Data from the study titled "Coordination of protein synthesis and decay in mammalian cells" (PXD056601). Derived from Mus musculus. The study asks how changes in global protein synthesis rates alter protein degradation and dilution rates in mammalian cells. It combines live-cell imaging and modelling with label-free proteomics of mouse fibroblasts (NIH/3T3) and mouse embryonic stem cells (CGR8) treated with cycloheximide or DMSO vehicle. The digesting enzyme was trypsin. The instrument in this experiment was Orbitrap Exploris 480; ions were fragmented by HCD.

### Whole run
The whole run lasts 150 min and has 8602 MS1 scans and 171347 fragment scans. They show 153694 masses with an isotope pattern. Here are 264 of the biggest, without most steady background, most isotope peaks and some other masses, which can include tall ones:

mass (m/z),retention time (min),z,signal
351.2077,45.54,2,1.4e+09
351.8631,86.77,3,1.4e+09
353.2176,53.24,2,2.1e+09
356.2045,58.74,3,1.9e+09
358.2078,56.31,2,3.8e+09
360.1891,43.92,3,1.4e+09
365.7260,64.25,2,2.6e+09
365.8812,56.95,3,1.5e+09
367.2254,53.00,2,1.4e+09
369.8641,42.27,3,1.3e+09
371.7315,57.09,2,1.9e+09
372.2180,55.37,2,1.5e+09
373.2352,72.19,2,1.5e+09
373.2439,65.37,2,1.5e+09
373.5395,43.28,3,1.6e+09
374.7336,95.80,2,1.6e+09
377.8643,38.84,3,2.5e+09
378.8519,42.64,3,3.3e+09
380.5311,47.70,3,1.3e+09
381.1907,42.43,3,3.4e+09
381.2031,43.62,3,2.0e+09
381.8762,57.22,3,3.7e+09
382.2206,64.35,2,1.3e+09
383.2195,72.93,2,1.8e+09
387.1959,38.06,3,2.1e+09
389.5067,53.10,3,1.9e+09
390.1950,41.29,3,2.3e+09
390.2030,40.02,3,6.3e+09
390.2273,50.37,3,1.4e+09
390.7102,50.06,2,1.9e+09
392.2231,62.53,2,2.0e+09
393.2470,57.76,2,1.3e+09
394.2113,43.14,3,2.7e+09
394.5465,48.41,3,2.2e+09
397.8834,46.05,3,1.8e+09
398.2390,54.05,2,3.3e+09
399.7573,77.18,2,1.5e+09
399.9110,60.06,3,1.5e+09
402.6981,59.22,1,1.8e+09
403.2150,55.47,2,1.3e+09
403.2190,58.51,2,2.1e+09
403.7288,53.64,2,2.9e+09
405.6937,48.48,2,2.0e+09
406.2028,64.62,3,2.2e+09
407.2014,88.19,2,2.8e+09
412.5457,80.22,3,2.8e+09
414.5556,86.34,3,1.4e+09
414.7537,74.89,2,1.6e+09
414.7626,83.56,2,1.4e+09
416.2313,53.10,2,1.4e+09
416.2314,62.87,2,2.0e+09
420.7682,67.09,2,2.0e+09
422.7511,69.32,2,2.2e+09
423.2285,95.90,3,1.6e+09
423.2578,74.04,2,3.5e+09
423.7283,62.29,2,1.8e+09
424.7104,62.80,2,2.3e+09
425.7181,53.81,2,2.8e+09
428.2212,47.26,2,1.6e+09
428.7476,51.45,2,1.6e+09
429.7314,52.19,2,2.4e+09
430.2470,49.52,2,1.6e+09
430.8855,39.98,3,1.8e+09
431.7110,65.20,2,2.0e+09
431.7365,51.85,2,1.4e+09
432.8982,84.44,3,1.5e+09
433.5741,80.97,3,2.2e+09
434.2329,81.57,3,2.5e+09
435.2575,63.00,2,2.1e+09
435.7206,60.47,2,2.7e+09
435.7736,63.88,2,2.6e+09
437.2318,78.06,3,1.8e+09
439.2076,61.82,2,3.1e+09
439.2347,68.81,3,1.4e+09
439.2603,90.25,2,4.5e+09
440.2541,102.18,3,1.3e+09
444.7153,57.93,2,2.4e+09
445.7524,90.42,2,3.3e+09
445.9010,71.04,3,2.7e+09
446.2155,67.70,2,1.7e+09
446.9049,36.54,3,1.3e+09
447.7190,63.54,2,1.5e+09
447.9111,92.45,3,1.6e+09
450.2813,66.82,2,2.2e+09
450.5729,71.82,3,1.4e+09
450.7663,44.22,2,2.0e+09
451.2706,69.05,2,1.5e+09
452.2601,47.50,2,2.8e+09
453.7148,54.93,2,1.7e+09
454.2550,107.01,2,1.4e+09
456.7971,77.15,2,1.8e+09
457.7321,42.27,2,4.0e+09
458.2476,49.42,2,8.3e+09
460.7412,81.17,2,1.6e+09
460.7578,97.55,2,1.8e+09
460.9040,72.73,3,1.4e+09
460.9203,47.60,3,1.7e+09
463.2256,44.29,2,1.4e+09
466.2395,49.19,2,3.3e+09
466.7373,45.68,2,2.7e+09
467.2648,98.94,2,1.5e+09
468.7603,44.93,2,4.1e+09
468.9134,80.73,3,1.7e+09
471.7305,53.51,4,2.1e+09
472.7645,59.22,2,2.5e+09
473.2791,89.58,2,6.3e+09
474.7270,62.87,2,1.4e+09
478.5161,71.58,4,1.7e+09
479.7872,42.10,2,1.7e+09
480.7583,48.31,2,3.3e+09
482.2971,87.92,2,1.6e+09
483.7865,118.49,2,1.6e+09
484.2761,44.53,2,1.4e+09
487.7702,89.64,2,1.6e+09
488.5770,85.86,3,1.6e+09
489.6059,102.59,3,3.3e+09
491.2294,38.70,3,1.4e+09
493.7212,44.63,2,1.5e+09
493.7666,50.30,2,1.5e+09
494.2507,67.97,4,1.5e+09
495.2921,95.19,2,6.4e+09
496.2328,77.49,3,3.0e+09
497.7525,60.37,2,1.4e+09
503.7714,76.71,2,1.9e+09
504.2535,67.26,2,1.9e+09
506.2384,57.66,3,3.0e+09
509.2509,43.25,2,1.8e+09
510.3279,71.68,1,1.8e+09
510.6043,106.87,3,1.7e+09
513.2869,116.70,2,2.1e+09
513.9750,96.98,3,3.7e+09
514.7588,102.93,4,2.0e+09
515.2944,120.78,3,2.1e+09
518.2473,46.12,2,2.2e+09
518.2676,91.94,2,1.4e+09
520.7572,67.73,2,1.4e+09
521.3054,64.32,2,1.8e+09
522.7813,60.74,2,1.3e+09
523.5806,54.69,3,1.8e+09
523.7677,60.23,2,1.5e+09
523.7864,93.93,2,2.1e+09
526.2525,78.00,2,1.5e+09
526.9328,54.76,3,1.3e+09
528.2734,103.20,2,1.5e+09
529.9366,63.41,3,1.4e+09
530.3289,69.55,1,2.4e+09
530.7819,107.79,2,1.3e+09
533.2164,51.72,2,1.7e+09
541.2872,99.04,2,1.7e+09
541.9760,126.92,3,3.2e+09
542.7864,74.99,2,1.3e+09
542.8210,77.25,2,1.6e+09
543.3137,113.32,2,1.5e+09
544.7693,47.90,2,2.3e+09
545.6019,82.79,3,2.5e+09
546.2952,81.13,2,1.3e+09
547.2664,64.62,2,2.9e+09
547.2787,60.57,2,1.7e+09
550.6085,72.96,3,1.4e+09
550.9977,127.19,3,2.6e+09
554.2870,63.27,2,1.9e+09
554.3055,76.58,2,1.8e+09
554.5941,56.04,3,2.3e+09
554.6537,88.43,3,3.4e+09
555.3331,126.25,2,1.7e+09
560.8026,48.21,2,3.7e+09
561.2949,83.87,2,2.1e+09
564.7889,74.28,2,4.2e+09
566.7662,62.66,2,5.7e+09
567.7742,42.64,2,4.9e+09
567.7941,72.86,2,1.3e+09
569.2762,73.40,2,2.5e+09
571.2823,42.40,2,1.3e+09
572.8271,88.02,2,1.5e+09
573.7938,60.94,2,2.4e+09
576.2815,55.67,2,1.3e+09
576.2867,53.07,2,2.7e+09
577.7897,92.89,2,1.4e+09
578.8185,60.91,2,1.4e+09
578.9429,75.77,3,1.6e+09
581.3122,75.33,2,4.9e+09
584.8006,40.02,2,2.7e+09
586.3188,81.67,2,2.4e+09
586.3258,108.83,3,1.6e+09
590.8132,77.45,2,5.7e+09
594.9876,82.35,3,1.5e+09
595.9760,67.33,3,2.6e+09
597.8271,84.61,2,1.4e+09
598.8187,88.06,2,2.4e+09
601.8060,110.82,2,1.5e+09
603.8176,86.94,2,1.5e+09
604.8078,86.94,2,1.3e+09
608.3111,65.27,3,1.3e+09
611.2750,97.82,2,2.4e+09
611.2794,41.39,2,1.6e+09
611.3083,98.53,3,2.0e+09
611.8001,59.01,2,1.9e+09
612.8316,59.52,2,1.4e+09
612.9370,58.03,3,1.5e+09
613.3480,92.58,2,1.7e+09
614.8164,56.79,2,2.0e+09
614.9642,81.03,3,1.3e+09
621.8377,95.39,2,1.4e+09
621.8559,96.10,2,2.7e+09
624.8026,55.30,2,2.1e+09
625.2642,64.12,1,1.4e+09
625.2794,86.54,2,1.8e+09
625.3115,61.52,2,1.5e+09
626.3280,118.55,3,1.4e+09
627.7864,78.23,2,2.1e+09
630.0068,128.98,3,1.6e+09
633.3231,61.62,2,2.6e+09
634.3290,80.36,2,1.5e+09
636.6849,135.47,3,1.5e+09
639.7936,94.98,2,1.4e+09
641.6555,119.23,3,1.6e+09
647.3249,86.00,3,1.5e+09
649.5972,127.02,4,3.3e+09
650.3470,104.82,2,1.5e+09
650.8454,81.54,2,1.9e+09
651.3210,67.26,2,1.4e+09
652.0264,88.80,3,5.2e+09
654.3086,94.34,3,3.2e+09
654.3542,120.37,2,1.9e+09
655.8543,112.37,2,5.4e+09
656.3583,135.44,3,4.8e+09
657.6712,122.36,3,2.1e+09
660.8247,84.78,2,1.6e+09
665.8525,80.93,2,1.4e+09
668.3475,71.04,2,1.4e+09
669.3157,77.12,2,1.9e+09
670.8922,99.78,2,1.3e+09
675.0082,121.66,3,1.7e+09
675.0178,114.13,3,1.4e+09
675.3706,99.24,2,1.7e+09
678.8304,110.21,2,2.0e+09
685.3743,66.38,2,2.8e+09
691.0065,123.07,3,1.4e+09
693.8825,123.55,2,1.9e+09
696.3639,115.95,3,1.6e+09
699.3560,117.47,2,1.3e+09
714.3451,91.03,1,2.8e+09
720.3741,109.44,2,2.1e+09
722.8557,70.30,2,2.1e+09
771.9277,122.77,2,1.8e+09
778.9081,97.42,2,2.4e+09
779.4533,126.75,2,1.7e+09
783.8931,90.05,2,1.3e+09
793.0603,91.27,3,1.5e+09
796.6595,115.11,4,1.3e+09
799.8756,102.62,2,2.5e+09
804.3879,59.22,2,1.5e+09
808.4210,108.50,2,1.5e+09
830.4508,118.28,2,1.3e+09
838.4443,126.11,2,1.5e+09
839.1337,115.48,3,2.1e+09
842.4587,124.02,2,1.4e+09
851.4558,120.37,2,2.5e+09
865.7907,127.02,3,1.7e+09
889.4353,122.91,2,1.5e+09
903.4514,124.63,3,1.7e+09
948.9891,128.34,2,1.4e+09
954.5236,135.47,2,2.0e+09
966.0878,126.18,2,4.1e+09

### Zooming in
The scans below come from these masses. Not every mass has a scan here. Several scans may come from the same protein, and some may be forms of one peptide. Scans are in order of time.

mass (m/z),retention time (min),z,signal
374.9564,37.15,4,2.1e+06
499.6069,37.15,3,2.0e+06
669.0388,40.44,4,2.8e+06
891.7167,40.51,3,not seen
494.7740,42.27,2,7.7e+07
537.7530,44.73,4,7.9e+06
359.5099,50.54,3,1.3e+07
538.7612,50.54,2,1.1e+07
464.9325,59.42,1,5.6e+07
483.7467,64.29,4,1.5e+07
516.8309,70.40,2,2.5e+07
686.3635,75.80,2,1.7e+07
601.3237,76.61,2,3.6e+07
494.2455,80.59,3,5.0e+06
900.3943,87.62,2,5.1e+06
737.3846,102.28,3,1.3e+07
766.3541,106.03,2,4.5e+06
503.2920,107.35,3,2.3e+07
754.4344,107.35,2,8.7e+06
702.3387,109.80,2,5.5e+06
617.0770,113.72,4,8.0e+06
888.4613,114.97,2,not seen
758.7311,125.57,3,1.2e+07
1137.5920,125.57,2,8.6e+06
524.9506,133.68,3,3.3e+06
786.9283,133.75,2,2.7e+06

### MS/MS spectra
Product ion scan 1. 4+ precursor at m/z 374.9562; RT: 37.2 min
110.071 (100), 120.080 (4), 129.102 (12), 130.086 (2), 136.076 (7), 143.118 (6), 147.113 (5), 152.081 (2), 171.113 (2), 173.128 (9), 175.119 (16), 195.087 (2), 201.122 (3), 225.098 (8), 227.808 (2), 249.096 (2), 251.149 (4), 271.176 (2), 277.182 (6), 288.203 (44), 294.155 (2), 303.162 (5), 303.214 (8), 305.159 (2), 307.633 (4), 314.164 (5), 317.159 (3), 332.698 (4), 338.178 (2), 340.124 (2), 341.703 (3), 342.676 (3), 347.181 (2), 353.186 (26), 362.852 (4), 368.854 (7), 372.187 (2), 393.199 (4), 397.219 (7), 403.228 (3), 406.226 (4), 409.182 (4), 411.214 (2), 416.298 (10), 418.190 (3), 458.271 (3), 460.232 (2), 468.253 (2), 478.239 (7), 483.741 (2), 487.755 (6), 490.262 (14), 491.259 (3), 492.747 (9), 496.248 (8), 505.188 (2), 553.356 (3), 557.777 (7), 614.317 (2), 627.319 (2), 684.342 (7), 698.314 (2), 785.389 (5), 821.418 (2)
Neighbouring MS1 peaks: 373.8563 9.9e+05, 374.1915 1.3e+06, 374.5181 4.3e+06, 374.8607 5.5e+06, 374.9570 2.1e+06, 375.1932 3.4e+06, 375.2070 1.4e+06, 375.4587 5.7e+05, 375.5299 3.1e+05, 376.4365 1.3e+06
Ions assigned: 147.113 = y1 | 557.777 = y9++ | 372.187 = y9+++ | 614.317 = y10++ | 171.113 = b2 | 129.102 = y1-H2O | 130.086 = y1-NH3 | 143.118 = a2 | 110.071 = H immonium
Proposed peptides:
#1 VAVIHQTKEEQSK 90%
Another precursor seems to contribute: HSLTGHSDIR (3+), giving 175.119 = y1 | 225.098 = b2 | 288.203 = y2 | 403.228 = y3 | 490.262 = y4 | 496.248 = b5 | 627.319 = y5 | 684.342 = y6 | 785.389 = y7

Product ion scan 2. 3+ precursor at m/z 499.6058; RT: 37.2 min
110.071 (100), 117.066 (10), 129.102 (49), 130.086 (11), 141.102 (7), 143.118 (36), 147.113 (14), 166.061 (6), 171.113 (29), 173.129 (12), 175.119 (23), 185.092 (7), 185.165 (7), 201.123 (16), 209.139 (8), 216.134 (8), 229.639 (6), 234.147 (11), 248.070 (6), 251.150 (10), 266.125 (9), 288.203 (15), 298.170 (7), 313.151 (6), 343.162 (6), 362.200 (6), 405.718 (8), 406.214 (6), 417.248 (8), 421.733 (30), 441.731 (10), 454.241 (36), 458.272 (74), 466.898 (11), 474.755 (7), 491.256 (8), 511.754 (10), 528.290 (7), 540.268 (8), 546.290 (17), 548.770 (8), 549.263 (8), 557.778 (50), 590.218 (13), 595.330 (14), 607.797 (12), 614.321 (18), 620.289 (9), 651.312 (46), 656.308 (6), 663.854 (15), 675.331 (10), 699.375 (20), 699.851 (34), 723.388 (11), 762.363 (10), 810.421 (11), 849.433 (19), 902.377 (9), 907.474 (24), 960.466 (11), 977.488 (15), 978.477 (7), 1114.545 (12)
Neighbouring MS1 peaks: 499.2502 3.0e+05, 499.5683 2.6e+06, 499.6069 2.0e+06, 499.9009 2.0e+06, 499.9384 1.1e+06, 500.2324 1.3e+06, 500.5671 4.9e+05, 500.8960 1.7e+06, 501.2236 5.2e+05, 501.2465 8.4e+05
Same neutral mass as scan 1, at another charge and at about the same time. Recurring here: that scan's b2, y1, y9++ and y10++.
Ions assigned: 147.113 = y1 | 234.147 = y2 | 362.200 = y3 | 620.289 = y5 | 849.433 = y7 | 977.488 = y8 | 1114.545 = y9 | 557.778 = y9++ | 614.321 = y10++ | 663.854 = y11++ | 699.375 = y12++ | 171.113 = b2 | 129.102 = y1-H2O | 130.086 = y1-NH3 | 216.134 = y2-H2O | 960.466 = y8-NH3 | 548.770 = y9-H2O++ | 549.263 = y9-NH3++ | 143.118 = a2 | 110.071 = H immonium
Proposed peptides:
#1 VAVIHQTKEEQSK 99%
Another precursor seems to contribute: KM[Oxidation]KDTDSEEEIR (3+), giving 175.119 = y1 | 288.203 = y2 | 417.248 = y3 | 546.290 = y4 | 675.331 = y5 | 762.363 = y6

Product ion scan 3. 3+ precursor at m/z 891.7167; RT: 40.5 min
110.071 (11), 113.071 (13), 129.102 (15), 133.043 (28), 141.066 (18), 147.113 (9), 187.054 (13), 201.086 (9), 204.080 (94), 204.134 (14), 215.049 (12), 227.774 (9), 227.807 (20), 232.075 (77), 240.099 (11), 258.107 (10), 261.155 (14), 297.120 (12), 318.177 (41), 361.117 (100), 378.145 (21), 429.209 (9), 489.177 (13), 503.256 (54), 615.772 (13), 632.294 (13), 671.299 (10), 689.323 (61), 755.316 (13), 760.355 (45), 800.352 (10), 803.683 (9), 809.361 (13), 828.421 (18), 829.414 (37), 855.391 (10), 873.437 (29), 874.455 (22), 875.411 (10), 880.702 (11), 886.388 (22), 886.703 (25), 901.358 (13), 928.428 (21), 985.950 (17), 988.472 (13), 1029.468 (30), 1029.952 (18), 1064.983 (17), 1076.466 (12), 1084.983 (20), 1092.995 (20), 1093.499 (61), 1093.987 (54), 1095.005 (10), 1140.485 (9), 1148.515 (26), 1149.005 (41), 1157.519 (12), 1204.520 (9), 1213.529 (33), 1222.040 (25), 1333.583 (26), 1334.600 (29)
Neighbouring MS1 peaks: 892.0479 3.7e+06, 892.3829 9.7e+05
Ions assigned: 147.113 = y1 | 204.134 = y2 | 261.155 = y3 | 318.177 = y4 | 503.256 = y6 | 632.294 = y7 | 689.323 = y8 | 760.355 = y9 | 873.437 = y10 | 988.472 = y11 | 1148.515 = y12 | 1333.583 = y14 | 1092.995 = y22++ | 232.075 = b2 | 361.117 = b3 | 489.177 = b4 | 129.102 = y1-H2O | 429.209 = y5-NH3 | 671.299 = y8-H2O | 133.043 = a1 | 204.080 = a2 | 201.086 = int AE | 240.099 = int EQ-H2O | 258.107 = int EQ | 110.071 = H immonium
Proposed peptides:
#1 C[Carbamidomethyl]AEQGASDKQHQGQC[Carbamidomethyl]DLAGEGQGGGK 99%

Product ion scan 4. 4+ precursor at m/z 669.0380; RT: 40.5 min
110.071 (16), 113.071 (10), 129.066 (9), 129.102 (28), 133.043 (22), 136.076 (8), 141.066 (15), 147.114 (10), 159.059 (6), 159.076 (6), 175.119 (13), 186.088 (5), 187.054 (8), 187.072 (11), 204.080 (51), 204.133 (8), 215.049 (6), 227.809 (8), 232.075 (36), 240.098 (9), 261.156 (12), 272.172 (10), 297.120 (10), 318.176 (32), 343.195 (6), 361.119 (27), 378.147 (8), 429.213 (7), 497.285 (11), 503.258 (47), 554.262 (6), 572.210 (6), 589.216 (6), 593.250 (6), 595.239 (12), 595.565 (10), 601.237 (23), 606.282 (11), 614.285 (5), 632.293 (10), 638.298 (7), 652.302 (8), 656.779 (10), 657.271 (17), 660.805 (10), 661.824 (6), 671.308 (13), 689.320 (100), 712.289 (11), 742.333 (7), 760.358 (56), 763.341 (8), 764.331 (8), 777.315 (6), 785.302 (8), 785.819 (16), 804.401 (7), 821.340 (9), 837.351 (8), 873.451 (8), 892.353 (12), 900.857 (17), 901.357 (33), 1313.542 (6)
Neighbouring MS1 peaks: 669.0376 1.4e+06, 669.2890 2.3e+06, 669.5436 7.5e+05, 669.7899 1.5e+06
Same neutral mass as scan 3, at another charge and at about the same time. The peaks in common include scan 3's y2, y3, y4, y6, y7, y8, y9 and y10.
Ions assigned: 147.114 = y1 | 204.133 = y2 | 261.156 = y3 | 318.176 = y4 | 503.258 = y6 | 632.293 = y7 | 689.320 = y8 | 760.358 = y9 | 873.451 = y10 | 232.075 = b2 | 361.119 = b3 | 900.857 = b16++ | 129.102 = y1-H2O | 429.213 = y5-NH3 | 614.285 = y7-H2O | 671.308 = y8-H2O | 892.353 = b16-NH3++ | 133.043 = a1 | 204.080 = a2 | 129.066 = int GA | 141.066 = int AS-H2O | 159.076 = int AS | 186.088 = int QG | 187.072 = int GE | 110.071 = H immonium | 901.357 = b16++ isotope
Proposed peptides:
#1 C[Carbamidomethyl]AEQGASDKQHQGQC[Carbamidomethyl]DLAGEGQGGGK 90%

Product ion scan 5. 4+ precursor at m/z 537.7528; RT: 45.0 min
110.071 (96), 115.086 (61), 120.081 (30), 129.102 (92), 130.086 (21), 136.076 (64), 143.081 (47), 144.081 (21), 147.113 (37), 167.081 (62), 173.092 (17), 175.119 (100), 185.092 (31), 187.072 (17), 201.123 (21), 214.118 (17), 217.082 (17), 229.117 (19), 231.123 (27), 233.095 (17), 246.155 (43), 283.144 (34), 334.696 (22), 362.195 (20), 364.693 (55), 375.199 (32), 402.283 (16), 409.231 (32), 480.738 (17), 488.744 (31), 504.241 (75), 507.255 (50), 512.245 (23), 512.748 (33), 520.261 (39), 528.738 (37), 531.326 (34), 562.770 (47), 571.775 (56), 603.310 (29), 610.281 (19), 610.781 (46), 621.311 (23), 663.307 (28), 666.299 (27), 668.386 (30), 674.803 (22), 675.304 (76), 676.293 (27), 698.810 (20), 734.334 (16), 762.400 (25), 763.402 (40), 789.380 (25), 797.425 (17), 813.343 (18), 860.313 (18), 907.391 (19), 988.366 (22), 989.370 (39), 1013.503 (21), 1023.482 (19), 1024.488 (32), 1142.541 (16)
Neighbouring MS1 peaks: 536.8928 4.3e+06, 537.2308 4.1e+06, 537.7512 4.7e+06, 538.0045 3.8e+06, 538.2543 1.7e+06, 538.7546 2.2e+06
Ions assigned: 175.119 = y1 | 402.283 = y3 | 531.326 = y4 | 668.386 = y5 | 334.696 = y5++ | 797.425 = y6 | 1013.503 = y8 | 507.255 = y8++ | 1142.541 = y9 | 571.775 = y9++ | 621.311 = y10++ | 907.391 = b8 | 676.293 = b12++ | 562.770 = y9-H2O++ | 362.195 = b3-H2O | 110.071 = H immonium
Proposed peptides:
#1 NKHPDEDAVESEEHEVKR 90%

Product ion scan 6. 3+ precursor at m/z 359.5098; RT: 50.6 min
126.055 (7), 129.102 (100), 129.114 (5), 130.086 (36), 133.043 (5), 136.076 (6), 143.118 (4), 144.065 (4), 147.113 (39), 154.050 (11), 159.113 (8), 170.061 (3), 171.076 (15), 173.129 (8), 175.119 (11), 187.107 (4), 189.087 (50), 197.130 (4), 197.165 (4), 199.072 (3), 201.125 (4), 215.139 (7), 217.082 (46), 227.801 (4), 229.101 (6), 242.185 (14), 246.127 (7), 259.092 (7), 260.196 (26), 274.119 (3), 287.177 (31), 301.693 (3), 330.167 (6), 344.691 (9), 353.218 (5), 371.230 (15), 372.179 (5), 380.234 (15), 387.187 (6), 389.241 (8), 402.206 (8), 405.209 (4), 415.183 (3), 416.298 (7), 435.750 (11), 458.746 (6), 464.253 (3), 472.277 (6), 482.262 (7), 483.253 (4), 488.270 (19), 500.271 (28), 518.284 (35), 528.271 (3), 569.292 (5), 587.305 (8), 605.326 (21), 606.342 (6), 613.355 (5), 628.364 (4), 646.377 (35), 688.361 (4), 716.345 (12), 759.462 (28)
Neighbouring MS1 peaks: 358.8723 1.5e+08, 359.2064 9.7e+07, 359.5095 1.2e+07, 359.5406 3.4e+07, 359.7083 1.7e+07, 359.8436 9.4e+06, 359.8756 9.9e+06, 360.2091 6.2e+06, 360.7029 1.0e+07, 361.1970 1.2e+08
Ions assigned: 175.119 = y1 | 287.177 = y4++ | 688.361 = y5 | 344.691 = y5++ | 402.206 = y6++ | 458.746 = y7++ | 274.119 = b2 | 387.187 = b6++ | 133.043 = a1 | 246.127 = a2 | 129.114 = R immonium
Proposed peptides:
#1 C[Carbamidomethyl]LDDLRER 85%
#2 RDASEEELK 10%
The fragments do not clearly separate these candidates.

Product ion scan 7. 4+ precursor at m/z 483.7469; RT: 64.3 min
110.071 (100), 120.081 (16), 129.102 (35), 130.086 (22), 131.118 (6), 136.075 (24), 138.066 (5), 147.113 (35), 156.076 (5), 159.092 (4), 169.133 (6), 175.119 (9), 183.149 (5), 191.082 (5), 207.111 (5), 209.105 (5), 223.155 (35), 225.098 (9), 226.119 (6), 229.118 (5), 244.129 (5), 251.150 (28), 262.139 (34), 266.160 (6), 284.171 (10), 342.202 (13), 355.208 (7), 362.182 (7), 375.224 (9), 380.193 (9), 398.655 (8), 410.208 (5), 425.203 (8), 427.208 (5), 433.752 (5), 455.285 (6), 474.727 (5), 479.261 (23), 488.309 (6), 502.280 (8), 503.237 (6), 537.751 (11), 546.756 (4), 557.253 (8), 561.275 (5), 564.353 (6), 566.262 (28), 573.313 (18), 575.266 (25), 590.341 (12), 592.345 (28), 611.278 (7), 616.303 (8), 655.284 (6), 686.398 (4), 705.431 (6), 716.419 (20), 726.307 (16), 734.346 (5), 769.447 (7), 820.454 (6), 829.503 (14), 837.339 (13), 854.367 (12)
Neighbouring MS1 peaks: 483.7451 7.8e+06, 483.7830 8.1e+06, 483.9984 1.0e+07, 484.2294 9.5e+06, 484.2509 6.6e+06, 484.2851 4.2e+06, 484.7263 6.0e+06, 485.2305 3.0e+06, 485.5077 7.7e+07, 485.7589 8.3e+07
Ions assigned: 147.113 = y1 | 284.171 = y2 | 355.208 = y3 | 502.280 = y4 | 573.313 = y5 | 686.398 = y6 | 225.098 = b2 | 410.208 = b8++ | 474.727 = b9++ | 503.237 = b10++ | 546.756 = b11++ | 575.266 = b12++ | 129.102 = y1-H2O | 130.086 = y1-NH3 | 266.160 = y2-H2O | 537.751 = b11-H2O++ | 566.262 = b12-H2O++ | 427.208 = int AFAH | 110.071 = H immonium | 120.081 = F immonium
Proposed peptides:
#1 HSSILGHSEGSGPIAFAHK 99%
Another precursor seems to contribute: HIEVLIDK (2+), giving 251.150 = b2 | 262.139 = y2 | 375.224 = y3 | 380.193 = b3 | 479.261 = b4 | 488.309 = y4 | 592.345 = b5 | 705.431 = b6 | 716.419 = y6 | 820.454 = b7 | 829.503 = y7

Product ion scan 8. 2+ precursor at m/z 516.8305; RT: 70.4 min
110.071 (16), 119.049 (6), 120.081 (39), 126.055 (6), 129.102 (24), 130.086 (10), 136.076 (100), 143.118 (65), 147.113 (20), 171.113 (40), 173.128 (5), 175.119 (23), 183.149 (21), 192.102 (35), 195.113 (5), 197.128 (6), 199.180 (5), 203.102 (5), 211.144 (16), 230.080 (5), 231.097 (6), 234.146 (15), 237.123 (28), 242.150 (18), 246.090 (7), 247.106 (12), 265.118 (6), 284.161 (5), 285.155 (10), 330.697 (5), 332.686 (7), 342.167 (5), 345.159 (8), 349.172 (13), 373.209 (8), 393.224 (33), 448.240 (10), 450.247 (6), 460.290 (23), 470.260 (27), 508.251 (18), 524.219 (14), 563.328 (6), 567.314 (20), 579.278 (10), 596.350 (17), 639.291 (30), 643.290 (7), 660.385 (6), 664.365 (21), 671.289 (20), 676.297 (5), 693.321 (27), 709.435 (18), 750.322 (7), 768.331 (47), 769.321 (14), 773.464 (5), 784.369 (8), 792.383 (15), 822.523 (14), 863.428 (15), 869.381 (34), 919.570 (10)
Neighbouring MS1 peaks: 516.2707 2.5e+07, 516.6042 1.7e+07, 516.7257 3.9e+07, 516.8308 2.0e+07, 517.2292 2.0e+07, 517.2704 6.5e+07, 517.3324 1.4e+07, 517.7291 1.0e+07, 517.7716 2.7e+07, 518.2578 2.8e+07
Ions assigned: 147.113 = y1 | 596.350 = y5 | 709.435 = y6 | 822.523 = y7 | 919.570 = y8 | 460.290 = y8++ | 211.144 = b2 | 773.464 = b7 | 129.102 = y1-H2O | 130.086 = y1-NH3 | 183.149 = a2 | 110.071 = H immonium
Proposed peptides:
#1 IPLIHQALK 99%
Another precursor seems to contribute: HSQNGFIVPPPPEK (3+), giving 373.209 = y3 | 470.260 = y4 | 524.219 = b5 | 567.314 = y5 | 664.365 = y6 | 671.289 = b6 | 784.369 = b7

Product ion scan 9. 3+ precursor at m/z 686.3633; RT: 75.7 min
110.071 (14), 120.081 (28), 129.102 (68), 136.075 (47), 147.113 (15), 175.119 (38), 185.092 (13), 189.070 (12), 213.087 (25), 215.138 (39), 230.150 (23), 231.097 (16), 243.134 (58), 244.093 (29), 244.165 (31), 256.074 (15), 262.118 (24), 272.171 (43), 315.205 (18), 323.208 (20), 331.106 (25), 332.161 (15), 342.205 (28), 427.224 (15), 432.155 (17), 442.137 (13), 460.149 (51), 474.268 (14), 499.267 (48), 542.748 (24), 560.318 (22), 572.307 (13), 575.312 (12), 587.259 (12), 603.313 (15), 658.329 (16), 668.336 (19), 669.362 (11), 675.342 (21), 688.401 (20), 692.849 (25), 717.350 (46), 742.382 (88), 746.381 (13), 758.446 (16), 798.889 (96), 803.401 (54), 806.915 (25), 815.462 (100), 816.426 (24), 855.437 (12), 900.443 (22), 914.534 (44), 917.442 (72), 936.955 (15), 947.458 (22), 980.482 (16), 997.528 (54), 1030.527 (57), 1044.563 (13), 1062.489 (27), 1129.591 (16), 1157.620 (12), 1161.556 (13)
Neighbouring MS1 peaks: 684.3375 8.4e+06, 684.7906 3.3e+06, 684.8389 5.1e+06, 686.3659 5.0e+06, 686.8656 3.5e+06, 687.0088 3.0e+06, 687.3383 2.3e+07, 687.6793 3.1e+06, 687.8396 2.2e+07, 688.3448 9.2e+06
Ions assigned: 175.119 = y1 | 474.268 = y4 | 603.313 = y5 | 717.350 = y6 | 816.426 = y7 | 947.458 = y8 | 1062.489 = y9 | 1161.556 = y10 | 742.382 = y13++ | 231.097 = b2 | 213.087 = b2-H2O | 427.224 = b4-H2O
Proposed peptides:
#1 ETITKPPKVDMVNEEIGR with an M+1 precursor 99%

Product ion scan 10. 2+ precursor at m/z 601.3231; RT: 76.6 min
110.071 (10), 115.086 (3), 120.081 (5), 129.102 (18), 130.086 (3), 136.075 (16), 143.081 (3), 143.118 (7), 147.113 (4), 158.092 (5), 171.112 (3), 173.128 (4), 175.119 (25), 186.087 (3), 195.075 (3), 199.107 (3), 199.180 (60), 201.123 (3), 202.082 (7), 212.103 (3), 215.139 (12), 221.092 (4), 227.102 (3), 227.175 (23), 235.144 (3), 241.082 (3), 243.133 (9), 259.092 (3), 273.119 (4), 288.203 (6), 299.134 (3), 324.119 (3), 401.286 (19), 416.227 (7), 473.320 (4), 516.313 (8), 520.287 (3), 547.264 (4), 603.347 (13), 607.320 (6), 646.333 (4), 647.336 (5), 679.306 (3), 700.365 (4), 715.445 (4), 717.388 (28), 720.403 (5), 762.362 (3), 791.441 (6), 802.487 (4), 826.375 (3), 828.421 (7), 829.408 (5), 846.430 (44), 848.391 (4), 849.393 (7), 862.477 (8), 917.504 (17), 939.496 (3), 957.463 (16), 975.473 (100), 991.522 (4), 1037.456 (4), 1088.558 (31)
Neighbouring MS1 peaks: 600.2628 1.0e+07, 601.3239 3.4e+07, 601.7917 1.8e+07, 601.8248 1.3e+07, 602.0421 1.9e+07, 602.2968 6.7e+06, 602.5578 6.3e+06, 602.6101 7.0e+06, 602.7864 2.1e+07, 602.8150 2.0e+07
Ions assigned: 175.119 = y1 | 288.203 = y2 | 401.286 = y3 | 516.313 = y4 | 603.347 = y5 | 717.388 = y6 | 846.430 = y7 | 975.473 = y8 | 1088.558 = y9 | 227.175 = b2 | 158.092 = y1-NH3 | 700.365 = y6-NH3 | 828.421 = y7-H2O | 829.408 = y7-NH3 | 957.463 = y8-H2O | 199.180 = a2 | 202.082 = int NS | 215.139 = int LE-CO | 241.082 = int EE-H2O | 243.133 = int LE | 259.092 = int EE
Proposed peptides:
#1 ILEENSDLIR 99%
Another precursor seems to contribute: YGMSDVMPSGR (2+), giving 221.092 = b2 | 416.227 = y4 | 547.264 = y5 | 646.333 = y6 | 848.391 = y8

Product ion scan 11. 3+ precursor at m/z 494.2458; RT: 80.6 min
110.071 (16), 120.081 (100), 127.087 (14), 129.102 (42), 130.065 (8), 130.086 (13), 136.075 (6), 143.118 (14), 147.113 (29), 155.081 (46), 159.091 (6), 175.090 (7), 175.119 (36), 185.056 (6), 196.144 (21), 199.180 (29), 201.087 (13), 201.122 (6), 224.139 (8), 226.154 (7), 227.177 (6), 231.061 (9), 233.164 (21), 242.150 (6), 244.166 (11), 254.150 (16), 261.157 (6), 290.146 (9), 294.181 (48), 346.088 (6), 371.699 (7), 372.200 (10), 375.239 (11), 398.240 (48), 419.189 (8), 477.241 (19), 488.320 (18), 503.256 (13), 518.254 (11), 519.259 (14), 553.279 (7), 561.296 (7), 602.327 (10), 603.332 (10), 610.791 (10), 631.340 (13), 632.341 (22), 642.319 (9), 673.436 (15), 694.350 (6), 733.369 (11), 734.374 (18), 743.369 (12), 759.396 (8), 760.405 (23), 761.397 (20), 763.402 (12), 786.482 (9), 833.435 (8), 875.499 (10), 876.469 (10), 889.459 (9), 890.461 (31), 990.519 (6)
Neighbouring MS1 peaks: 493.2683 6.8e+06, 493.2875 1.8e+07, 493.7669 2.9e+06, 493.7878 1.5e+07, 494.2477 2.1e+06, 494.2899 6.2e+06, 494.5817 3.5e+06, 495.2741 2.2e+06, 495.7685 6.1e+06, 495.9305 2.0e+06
Ions assigned: 175.119 = y1 | 375.239 = y3 | 488.320 = y4 | 673.436 = y6 | 875.499 = y8 | 990.519 = y9 | 553.279 = y10++ | 610.791 = y11++ | 261.157 = b2 | 233.164 = a2 | 346.088 = int DDD | 120.081 = F immonium
Proposed peptides:
#1 LFDDDDSGKISLR 99%
Another precursor seems to contribute: LLQLVEDR (2+), giving 227.177 = b2 | 290.146 = y2 | 419.189 = y3 | 518.254 = y4 | 631.340 = y5 | 759.396 = y6

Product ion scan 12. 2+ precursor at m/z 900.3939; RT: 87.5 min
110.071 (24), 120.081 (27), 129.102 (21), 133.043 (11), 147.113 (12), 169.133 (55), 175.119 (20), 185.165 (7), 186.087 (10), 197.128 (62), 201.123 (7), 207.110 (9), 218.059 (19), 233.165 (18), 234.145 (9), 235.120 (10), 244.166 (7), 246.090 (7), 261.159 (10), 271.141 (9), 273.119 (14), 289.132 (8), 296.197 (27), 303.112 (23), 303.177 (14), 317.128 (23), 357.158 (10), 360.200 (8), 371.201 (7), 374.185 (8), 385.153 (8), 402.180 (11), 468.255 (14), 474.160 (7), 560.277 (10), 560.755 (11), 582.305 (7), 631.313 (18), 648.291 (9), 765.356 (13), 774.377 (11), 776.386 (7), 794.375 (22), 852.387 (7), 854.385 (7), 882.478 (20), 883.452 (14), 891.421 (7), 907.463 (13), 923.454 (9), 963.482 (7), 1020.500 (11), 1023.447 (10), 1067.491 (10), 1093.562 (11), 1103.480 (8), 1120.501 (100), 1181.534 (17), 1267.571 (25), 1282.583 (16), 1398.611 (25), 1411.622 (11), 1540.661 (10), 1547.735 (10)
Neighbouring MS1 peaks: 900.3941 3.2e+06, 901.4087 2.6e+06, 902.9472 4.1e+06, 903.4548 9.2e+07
Ions assigned: 175.119 = y1 | 765.356 = y6 | 852.387 = y7 | 1023.447 = y9 | 1120.501 = y10 | 560.755 = y10++ | 1267.571 = y11 | 1398.611 = y12 | 246.090 = b2 | 303.112 = b3 | 402.180 = b4 | 273.119 = y2-NH3 | 1103.480 = y10-NH3 | 385.153 = b4-NH3 | 374.185 = a4 | 271.141 = int NGV | 120.081 = F immonium
Proposed peptides:
#1 MNGVMFPGNSPNYTDR 99%

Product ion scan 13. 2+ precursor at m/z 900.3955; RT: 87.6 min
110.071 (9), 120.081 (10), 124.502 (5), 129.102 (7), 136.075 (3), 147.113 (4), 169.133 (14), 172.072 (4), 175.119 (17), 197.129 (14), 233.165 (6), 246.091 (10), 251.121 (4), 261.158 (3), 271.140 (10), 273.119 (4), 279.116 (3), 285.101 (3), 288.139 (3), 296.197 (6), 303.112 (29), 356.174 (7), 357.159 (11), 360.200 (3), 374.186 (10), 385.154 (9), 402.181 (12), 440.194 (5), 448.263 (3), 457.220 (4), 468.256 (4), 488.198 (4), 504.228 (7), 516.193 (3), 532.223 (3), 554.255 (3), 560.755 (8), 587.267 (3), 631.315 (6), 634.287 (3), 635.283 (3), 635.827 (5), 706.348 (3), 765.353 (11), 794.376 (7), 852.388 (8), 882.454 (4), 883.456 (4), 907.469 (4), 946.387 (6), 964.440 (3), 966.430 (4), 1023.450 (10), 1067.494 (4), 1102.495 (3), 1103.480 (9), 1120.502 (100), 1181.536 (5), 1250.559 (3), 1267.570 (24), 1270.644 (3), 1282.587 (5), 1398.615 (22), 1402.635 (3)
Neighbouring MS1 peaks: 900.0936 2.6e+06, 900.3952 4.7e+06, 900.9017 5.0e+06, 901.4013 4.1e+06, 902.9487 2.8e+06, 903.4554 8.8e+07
Same precursor as scan 12 and at about the same time. The peaks in common include scan 12's y1, y6, y7, y9, y10, y10++, y11 and y12.
Ions assigned: 175.119 = y1 | 554.255 = y4 | 765.353 = y6 | 852.388 = y7 | 966.430 = y8 | 1023.450 = y9 | 1120.502 = y10 | 560.755 = y10++ | 1267.570 = y11 | 634.287 = y11++ | 1398.615 = y12 | 246.091 = b2 | 303.112 = b3 | 402.181 = b4 | 273.119 = y2-NH3 | 1102.495 = y10-H2O | 1103.480 = y10-NH3 | 285.101 = b3-H2O | 385.154 = b4-NH3 | 516.193 = b5-NH3 | 374.186 = a4 | 172.072 = int NG | 251.121 = int MF-CO | 271.140 = int NGV | 279.116 = int MF | 288.139 = int GVM | 120.081 = F immonium | 136.075 = Y immonium
Proposed peptides:
#1 MNGVMFPGNSPNYTDR 99%

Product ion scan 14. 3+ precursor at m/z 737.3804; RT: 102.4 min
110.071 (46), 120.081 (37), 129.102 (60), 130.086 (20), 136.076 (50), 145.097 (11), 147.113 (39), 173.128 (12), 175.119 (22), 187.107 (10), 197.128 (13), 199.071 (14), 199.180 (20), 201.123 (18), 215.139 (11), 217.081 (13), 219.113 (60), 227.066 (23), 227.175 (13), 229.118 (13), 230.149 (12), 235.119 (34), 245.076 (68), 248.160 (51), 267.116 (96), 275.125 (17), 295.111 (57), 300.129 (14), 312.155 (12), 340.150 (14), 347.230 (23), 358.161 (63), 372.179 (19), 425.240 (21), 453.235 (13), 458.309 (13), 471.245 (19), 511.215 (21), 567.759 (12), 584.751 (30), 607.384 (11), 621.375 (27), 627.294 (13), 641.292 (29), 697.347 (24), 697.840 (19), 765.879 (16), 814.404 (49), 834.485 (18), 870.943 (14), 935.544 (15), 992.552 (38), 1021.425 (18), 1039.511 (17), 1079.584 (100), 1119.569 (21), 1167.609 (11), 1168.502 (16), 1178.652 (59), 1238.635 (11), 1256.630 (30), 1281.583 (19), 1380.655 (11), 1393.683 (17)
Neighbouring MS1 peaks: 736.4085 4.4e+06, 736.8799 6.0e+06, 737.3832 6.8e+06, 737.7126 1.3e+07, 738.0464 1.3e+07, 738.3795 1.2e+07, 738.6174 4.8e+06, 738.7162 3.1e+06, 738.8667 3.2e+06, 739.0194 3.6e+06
Ions assigned: no assignments
Proposed peptides: no reliable match
Part of the spectrum fits: YMVSGTNVYGILR (2+), giving 175.119 = y1 | 295.111 = b2 | 458.309 = y4 | 621.375 = y5 | 834.485 = y7 | 992.552 = y9 | 1079.584 = y10 | 1178.652 = y11

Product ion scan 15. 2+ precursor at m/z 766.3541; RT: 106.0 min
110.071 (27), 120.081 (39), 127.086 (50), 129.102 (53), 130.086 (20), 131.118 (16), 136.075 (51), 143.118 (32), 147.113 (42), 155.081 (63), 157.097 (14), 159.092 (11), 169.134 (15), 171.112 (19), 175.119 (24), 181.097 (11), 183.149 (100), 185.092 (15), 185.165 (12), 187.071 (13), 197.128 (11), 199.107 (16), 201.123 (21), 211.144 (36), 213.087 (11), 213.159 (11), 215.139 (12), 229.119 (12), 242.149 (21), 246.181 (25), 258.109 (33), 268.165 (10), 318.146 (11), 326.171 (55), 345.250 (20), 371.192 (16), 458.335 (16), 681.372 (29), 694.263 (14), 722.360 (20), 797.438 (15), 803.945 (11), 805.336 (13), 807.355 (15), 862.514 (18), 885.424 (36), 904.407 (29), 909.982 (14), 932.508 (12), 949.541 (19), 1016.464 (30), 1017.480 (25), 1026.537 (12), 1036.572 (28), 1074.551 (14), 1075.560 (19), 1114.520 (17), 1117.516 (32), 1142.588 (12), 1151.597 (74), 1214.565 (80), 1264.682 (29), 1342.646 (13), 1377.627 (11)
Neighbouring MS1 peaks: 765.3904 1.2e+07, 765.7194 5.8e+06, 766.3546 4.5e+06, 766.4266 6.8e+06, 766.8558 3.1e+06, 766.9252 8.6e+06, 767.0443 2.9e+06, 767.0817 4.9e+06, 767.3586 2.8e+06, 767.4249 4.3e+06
Ions assigned: 722.360 = y5 | 885.424 = y6 | 1016.464 = y7 | 1117.516 = y8 | 1214.565 = y9 | 1377.627 = y10 | 155.081 = b2 | 318.146 = b3 | 127.086 = a2 | 136.075 = Y immonium | 159.092 = W immonium
Proposed peptides:
#1 GPYPTMYTYRPW 99%

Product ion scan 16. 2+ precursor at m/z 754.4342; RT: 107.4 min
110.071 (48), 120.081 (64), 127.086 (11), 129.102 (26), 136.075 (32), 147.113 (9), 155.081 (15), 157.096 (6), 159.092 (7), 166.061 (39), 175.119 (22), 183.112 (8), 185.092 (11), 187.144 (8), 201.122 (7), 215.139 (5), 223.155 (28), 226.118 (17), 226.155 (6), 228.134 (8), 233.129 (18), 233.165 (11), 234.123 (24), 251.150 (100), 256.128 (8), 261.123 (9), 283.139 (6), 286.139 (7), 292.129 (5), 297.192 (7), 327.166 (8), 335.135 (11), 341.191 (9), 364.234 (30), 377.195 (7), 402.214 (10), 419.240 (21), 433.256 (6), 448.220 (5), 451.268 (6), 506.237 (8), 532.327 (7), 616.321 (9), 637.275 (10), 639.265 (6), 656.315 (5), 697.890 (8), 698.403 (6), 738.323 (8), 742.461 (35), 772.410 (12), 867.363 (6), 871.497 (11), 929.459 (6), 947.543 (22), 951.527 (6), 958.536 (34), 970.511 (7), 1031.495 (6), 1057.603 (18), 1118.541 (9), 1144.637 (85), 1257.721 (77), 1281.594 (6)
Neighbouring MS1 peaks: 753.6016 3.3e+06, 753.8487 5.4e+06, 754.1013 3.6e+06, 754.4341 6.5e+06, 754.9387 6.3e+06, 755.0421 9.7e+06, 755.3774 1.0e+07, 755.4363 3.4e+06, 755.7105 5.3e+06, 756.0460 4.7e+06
Ions assigned: 175.119 = y1 | 419.240 = y3 | 532.327 = y4 | 742.461 = y6 | 871.497 = y7 | 958.536 = y8 | 1057.603 = y9 | 1144.637 = y10 | 1257.721 = y11 | 697.890 = y12++ | 251.150 = b2 | 364.234 = b3 | 451.268 = b4 | 402.214 = y3-NH3 | 433.256 = b4-H2O | 223.155 = a2 | 183.112 = int IS-H2O | 201.122 = int IS | 110.071 = H immonium | 120.081 = F immonium
Proposed peptides:
#1 IHISVSEPIIPFR 99%
Another precursor seems to contribute: GPAVGIDLGTTYSC[Carbamidomethyl]VGVFQHGK (3+), giving 147.113 = y1 | 155.081 = b2 | 226.118 = b3 | 341.191 = y3 | 616.321 = y5 | 772.410 = y7 | 1118.541 = y10

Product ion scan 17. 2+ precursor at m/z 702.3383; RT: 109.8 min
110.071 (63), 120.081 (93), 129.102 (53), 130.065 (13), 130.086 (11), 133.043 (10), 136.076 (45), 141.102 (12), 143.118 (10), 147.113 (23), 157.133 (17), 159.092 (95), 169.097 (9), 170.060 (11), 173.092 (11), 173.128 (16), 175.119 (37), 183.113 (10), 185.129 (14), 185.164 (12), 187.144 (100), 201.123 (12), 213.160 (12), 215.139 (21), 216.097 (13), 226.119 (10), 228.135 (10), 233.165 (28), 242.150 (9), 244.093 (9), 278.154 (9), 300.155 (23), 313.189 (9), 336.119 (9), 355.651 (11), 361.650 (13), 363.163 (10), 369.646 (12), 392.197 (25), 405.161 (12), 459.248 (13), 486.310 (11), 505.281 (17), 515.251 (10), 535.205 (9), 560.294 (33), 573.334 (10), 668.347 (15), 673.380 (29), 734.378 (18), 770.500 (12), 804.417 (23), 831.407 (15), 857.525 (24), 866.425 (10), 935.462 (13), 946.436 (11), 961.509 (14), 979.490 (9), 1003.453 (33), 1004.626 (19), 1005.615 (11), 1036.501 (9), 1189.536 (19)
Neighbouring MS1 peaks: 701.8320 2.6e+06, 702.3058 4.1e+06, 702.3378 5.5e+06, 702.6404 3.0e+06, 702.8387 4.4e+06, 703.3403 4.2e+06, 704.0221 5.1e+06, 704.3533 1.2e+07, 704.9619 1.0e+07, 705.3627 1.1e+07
Ions assigned: 147.113 = y1 | 278.154 = y2 | 392.197 = y3 | 505.281 = y4 | 668.347 = y5 | 831.407 = y6 | 946.436 = y7 | 1003.453 = y8 | 1189.536 = y9 | 215.139 = b2 | 129.102 = y1-H2O | 130.086 = y1-NH3 | 187.144 = a2 | 336.119 = int GDY | 136.076 = Y immonium | 159.092 = W immonium
Proposed peptides:
#1 TLWGDYYINMK 99%

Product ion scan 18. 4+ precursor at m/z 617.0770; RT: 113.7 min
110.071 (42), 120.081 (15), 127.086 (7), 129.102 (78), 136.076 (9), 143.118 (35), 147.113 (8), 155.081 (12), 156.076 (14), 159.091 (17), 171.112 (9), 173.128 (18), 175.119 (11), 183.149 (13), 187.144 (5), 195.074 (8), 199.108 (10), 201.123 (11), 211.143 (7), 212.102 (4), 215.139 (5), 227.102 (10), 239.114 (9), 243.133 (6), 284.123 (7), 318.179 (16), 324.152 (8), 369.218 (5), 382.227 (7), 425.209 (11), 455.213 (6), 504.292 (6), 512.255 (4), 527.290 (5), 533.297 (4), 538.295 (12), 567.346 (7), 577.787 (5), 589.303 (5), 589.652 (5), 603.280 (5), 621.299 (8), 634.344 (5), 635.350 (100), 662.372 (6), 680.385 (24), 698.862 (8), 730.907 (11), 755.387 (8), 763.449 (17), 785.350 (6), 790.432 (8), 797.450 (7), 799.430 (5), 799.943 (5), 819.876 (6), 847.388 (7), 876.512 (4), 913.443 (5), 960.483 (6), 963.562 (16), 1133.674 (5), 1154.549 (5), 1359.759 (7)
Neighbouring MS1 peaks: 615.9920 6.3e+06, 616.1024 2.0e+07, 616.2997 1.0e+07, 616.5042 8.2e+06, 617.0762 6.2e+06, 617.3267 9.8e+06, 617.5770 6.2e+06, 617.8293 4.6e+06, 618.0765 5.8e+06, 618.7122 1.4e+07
Ions assigned: 175.119 = y1 | 425.209 = y3 | 538.295 = y4 | 635.350 = y5 | 318.179 = y5++ | 763.449 = y6 | 382.227 = y6++ | 963.562 = y8 | 1133.674 = y10 | 1359.759 = y12 | 680.385 = y12++ | 730.907 = y13++ | 799.430 = y14++ | 533.297 = y14+++ | 212.102 = b2 | 790.432 = y14-H2O++ | 195.074 = b2-NH3 | 143.118 = int GI-CO | 171.112 = int GI | 173.128 = int IS-CO | 183.149 = int PL-CO | 199.108 = int TP | 201.123 = int IS | 211.143 = int PL | 227.102 = int PE | 239.114 = int HT | 284.123 = int PEG | 455.213 = int PEDL | 110.071 = H immonium | 136.076 = Y immonium | 159.091 = W immonium
Proposed peptides:
#1 NPEDLIWHTPEGISIKPLYSR 99%

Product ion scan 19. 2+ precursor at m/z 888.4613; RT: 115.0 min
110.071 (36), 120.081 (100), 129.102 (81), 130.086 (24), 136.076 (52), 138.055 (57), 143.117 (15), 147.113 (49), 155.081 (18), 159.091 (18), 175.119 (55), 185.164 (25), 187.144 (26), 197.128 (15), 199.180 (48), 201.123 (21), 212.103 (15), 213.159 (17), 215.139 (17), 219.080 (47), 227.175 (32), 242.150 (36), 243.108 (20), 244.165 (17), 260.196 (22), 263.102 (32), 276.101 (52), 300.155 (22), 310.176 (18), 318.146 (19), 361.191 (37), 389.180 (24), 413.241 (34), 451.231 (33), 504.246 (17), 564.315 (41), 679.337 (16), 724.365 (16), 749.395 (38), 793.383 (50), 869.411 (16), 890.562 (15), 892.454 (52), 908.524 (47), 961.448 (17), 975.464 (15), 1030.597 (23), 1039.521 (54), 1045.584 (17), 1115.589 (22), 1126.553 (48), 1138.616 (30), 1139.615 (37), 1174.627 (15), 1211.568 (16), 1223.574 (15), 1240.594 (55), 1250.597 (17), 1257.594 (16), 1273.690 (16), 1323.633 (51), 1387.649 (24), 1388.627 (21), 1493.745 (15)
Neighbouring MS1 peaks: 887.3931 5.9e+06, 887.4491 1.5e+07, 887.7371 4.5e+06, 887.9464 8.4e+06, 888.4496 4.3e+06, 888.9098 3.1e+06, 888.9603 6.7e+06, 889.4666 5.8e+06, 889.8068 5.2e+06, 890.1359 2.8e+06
Ions assigned: 147.113 = y1 | 244.165 = y2 | 975.464 = y8 | 1250.597 = y10 | 227.175 = b2 | 413.241 = b4 | 129.102 = y1-H2O | 130.086 = y1-NH3 | 199.180 = a2 | 300.155 = int IAD | 504.246 = int DIFQ | 110.071 = H immonium | 120.081 = F immonium | 136.076 = Y immonium
Proposed peptides:
#1 IIADIFQYTAQHMPK 90%

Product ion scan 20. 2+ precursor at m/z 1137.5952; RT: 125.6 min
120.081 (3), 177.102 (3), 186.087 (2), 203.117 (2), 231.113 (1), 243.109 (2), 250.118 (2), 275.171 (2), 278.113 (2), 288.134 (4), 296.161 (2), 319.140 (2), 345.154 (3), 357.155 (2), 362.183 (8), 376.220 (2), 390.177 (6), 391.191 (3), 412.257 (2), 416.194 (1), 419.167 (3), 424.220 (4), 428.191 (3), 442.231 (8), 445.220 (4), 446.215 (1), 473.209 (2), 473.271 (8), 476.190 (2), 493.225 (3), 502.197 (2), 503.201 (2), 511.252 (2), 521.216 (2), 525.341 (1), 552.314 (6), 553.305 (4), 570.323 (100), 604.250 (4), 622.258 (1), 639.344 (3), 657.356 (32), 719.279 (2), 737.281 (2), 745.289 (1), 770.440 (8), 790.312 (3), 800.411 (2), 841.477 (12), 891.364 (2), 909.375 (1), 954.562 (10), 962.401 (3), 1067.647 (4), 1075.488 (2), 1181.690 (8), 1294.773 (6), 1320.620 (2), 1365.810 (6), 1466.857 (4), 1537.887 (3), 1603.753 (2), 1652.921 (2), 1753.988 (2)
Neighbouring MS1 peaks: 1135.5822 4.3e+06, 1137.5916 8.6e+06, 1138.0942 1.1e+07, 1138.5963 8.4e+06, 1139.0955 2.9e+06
Ions assigned: 275.171 = y2 | 376.220 = y3 | 473.271 = y4 | 570.323 = y5 | 657.356 = y6 | 770.440 = y7 | 841.477 = y8 | 954.562 = y9 | 1067.647 = y10 | 1181.690 = y11 | 1294.773 = y12 | 1365.810 = y13 | 1466.857 = y14 | 1537.887 = y15 | 1652.921 = y16 | 319.140 = b4 | 390.177 = b5 | 521.216 = b6 | 909.375 = b10 | 1320.620 = b14 | 552.314 = y5-H2O | 639.344 = y6-H2O | 604.250 = b7-H2O | 719.279 = b8-H2O | 790.312 = b9-H2O | 891.364 = b10-H2O | 962.401 = b11-H2O | 1075.488 = b12-H2O | 177.102 = a2 | 362.183 = a5 | 493.225 = a6 | 186.087 = int GGA | 296.161 = int PPT | 412.257 = int ALNI | 424.220 = int PPTQ | 120.081 = F immonium
Proposed peptides:
#1 GFGGAMTDATALNILALSPPTQK 99%

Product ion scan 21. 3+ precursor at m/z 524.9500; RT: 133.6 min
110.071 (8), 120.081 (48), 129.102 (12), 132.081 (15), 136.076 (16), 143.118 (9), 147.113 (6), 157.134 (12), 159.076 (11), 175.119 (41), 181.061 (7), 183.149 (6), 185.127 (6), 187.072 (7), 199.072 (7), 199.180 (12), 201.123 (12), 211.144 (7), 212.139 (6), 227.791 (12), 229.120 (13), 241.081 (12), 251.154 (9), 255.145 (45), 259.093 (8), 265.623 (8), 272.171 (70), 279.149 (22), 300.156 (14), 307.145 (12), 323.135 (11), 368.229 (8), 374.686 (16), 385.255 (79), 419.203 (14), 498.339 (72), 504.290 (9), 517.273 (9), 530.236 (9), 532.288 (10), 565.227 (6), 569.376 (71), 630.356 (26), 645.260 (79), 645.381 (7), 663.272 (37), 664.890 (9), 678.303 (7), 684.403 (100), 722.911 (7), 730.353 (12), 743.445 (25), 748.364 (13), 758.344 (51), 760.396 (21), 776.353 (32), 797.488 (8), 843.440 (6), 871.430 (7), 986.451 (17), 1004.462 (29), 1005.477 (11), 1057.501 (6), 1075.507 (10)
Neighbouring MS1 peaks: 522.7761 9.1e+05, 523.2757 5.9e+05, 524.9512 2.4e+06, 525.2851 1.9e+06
Ions assigned: 175.119 = y1 | 272.171 = y2 | 385.255 = y3 | 498.339 = y4 | 569.376 = y5 | 684.403 = y6 | 797.488 = y7 | 664.890 = y11++ | 663.272 = b5 | 776.353 = b6 | 1004.462 = b8 | 1075.507 = b9 | 255.145 = y2-NH3 | 368.229 = y3-NH3 | 530.236 = b4-H2O | 265.623 = b4-H2O++ | 645.260 = b5-H2O | 323.135 = b5-H2O++ | 758.344 = b6-H2O | 871.430 = b7-H2O | 986.451 = b8-H2O | 1057.501 = b9-H2O | 748.364 = a6 | 157.134 = int AL-CO | 159.076 = int DA-CO | 183.149 = int LP-CO | 185.127 = int AL | 187.072 = int DA | 201.123 = int DL-CO | 211.144 = int LP | 229.120 = int DL | 300.156 = int LDA | 419.203 = int DFR | 532.288 = int FRDL | 120.081 = F immonium
Proposed peptides:
#1 EDFRDLLDALLPR 99%

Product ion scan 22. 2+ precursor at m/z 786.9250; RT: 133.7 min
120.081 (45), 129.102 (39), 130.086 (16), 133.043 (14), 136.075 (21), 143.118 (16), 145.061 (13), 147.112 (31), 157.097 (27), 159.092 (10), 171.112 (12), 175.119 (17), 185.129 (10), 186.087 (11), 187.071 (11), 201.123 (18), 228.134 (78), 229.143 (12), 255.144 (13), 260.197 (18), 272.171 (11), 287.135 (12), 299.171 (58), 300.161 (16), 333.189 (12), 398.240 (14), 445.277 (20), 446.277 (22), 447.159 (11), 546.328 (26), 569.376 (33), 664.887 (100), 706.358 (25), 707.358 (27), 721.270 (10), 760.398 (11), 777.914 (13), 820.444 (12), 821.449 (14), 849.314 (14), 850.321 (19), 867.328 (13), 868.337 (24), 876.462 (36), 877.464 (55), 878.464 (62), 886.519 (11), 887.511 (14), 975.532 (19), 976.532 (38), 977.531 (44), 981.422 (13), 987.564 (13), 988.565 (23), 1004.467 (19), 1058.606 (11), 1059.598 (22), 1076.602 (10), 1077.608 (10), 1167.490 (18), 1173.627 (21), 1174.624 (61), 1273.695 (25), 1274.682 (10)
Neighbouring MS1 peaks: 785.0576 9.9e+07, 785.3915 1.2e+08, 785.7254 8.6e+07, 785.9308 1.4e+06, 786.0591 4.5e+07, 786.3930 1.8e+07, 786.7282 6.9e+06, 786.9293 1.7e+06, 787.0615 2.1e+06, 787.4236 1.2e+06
Same neutral mass as scan 21, at another charge and at about the same time. Shared peaks include that scan's b8, y1, y2, y5 and y11++.
Ions assigned: 175.119 = y1 | 272.171 = y2 | 569.376 = y5 | 664.887 = y11++ | 1004.467 = b8 | 255.144 = y2-NH3 | 777.914 = prec-H2O++ | 120.081 = F immonium
Proposed peptides:
#1 EDFRDLLDALLPR 60%
#2 something else 40%

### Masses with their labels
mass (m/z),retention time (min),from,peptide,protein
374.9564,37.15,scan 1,VAVIHQTKEEQSK,Efl1
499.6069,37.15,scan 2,VAVIHQTKEEQSK,Efl1
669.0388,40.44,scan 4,C[Carbamidomethyl]AEQGASDKQHQGQC[Carbamidomethyl]DLAGEGQGGGK,Efl1
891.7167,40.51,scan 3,C[Carbamidomethyl]AEQGASDKQHQGQC[Carbamidomethyl]DLAGEGQGGGK,Efl1
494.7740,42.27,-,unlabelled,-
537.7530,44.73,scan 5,NKHPDEDAVESEEHEVKR,Ppp4r2
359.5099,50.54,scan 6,C[Carbamidomethyl]LDDLRER,Efl1
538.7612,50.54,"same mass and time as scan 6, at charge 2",C[Carbamidomethyl]LDDLRER,Efl1
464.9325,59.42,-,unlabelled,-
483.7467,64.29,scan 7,HSSILGHSEGSGPIAFAHK,Dusp12
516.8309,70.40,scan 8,IPLIHQALK,Gba1
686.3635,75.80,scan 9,ETITKPPKVDMVNEEIGR with an M+1 precursor,Efl1
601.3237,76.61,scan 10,ILEENSDLIR,Efl1
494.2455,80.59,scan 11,LFDDDDSGKISLR,Cetn3
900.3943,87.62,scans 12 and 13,MNGVMFPGNSPNYTDR,Ppp4r2
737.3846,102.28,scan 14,unlabelled,-
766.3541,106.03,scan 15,GPYPTMYTYRPW,Mmut
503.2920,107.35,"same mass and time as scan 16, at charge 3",IHISVSEPIIPFR,Efl1
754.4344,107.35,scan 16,IHISVSEPIIPFR,Efl1
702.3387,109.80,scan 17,TLWGDYYINMK,Efl1
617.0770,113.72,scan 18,NPEDLIWHTPEGISIKPLYSR,Mmut
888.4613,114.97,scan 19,IIADIFQYTAQHMPK,Mmut
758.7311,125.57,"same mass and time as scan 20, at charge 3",GFGGAMTDATALNILALSPPTQK,Gba1
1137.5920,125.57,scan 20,GFGGAMTDATALNILALSPPTQK,Gba1
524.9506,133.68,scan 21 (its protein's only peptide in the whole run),EDFRDLLDALLPR,Usb1 (rests on one peptide)
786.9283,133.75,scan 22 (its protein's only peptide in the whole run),EDFRDLLDALLPR (uncertain),"Usb1, if the peptide is right (rests on one peptide)"

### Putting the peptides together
- Scans 1, 2, 3, 4, 6, 9, 10, 16 and 17: 7 peptides of Elongation factor-like GTPase 1 (Efl1, Q8C0D5). These scans cover residues 266-276, 670-677, 681-711, 715-727, 765-774 and 902-927 of its 1127 residues.
- Scans 5, 12 and 13: 2 peptides of Serine/threonine-protein phosphatase 4 regulatory subunit 2 (Ppp4r2, Q0VGB7). These scans cover residues 150-165 and 230-247 of its 417 residues.
- Scans 8 and 20: 2 peptides of Lysosomal acid glucosylceramidase (Gba1, P17439). These scans cover residues 99-121 and 177-185 of its 515 residues.
- Scans 15, 18 and 19: 3 peptides of Methylmalonyl-CoA mutase, mitochondrial (Mmut, P16332). These scans cover residues 53-73, 92-103 and 239-253 of its 748 residues.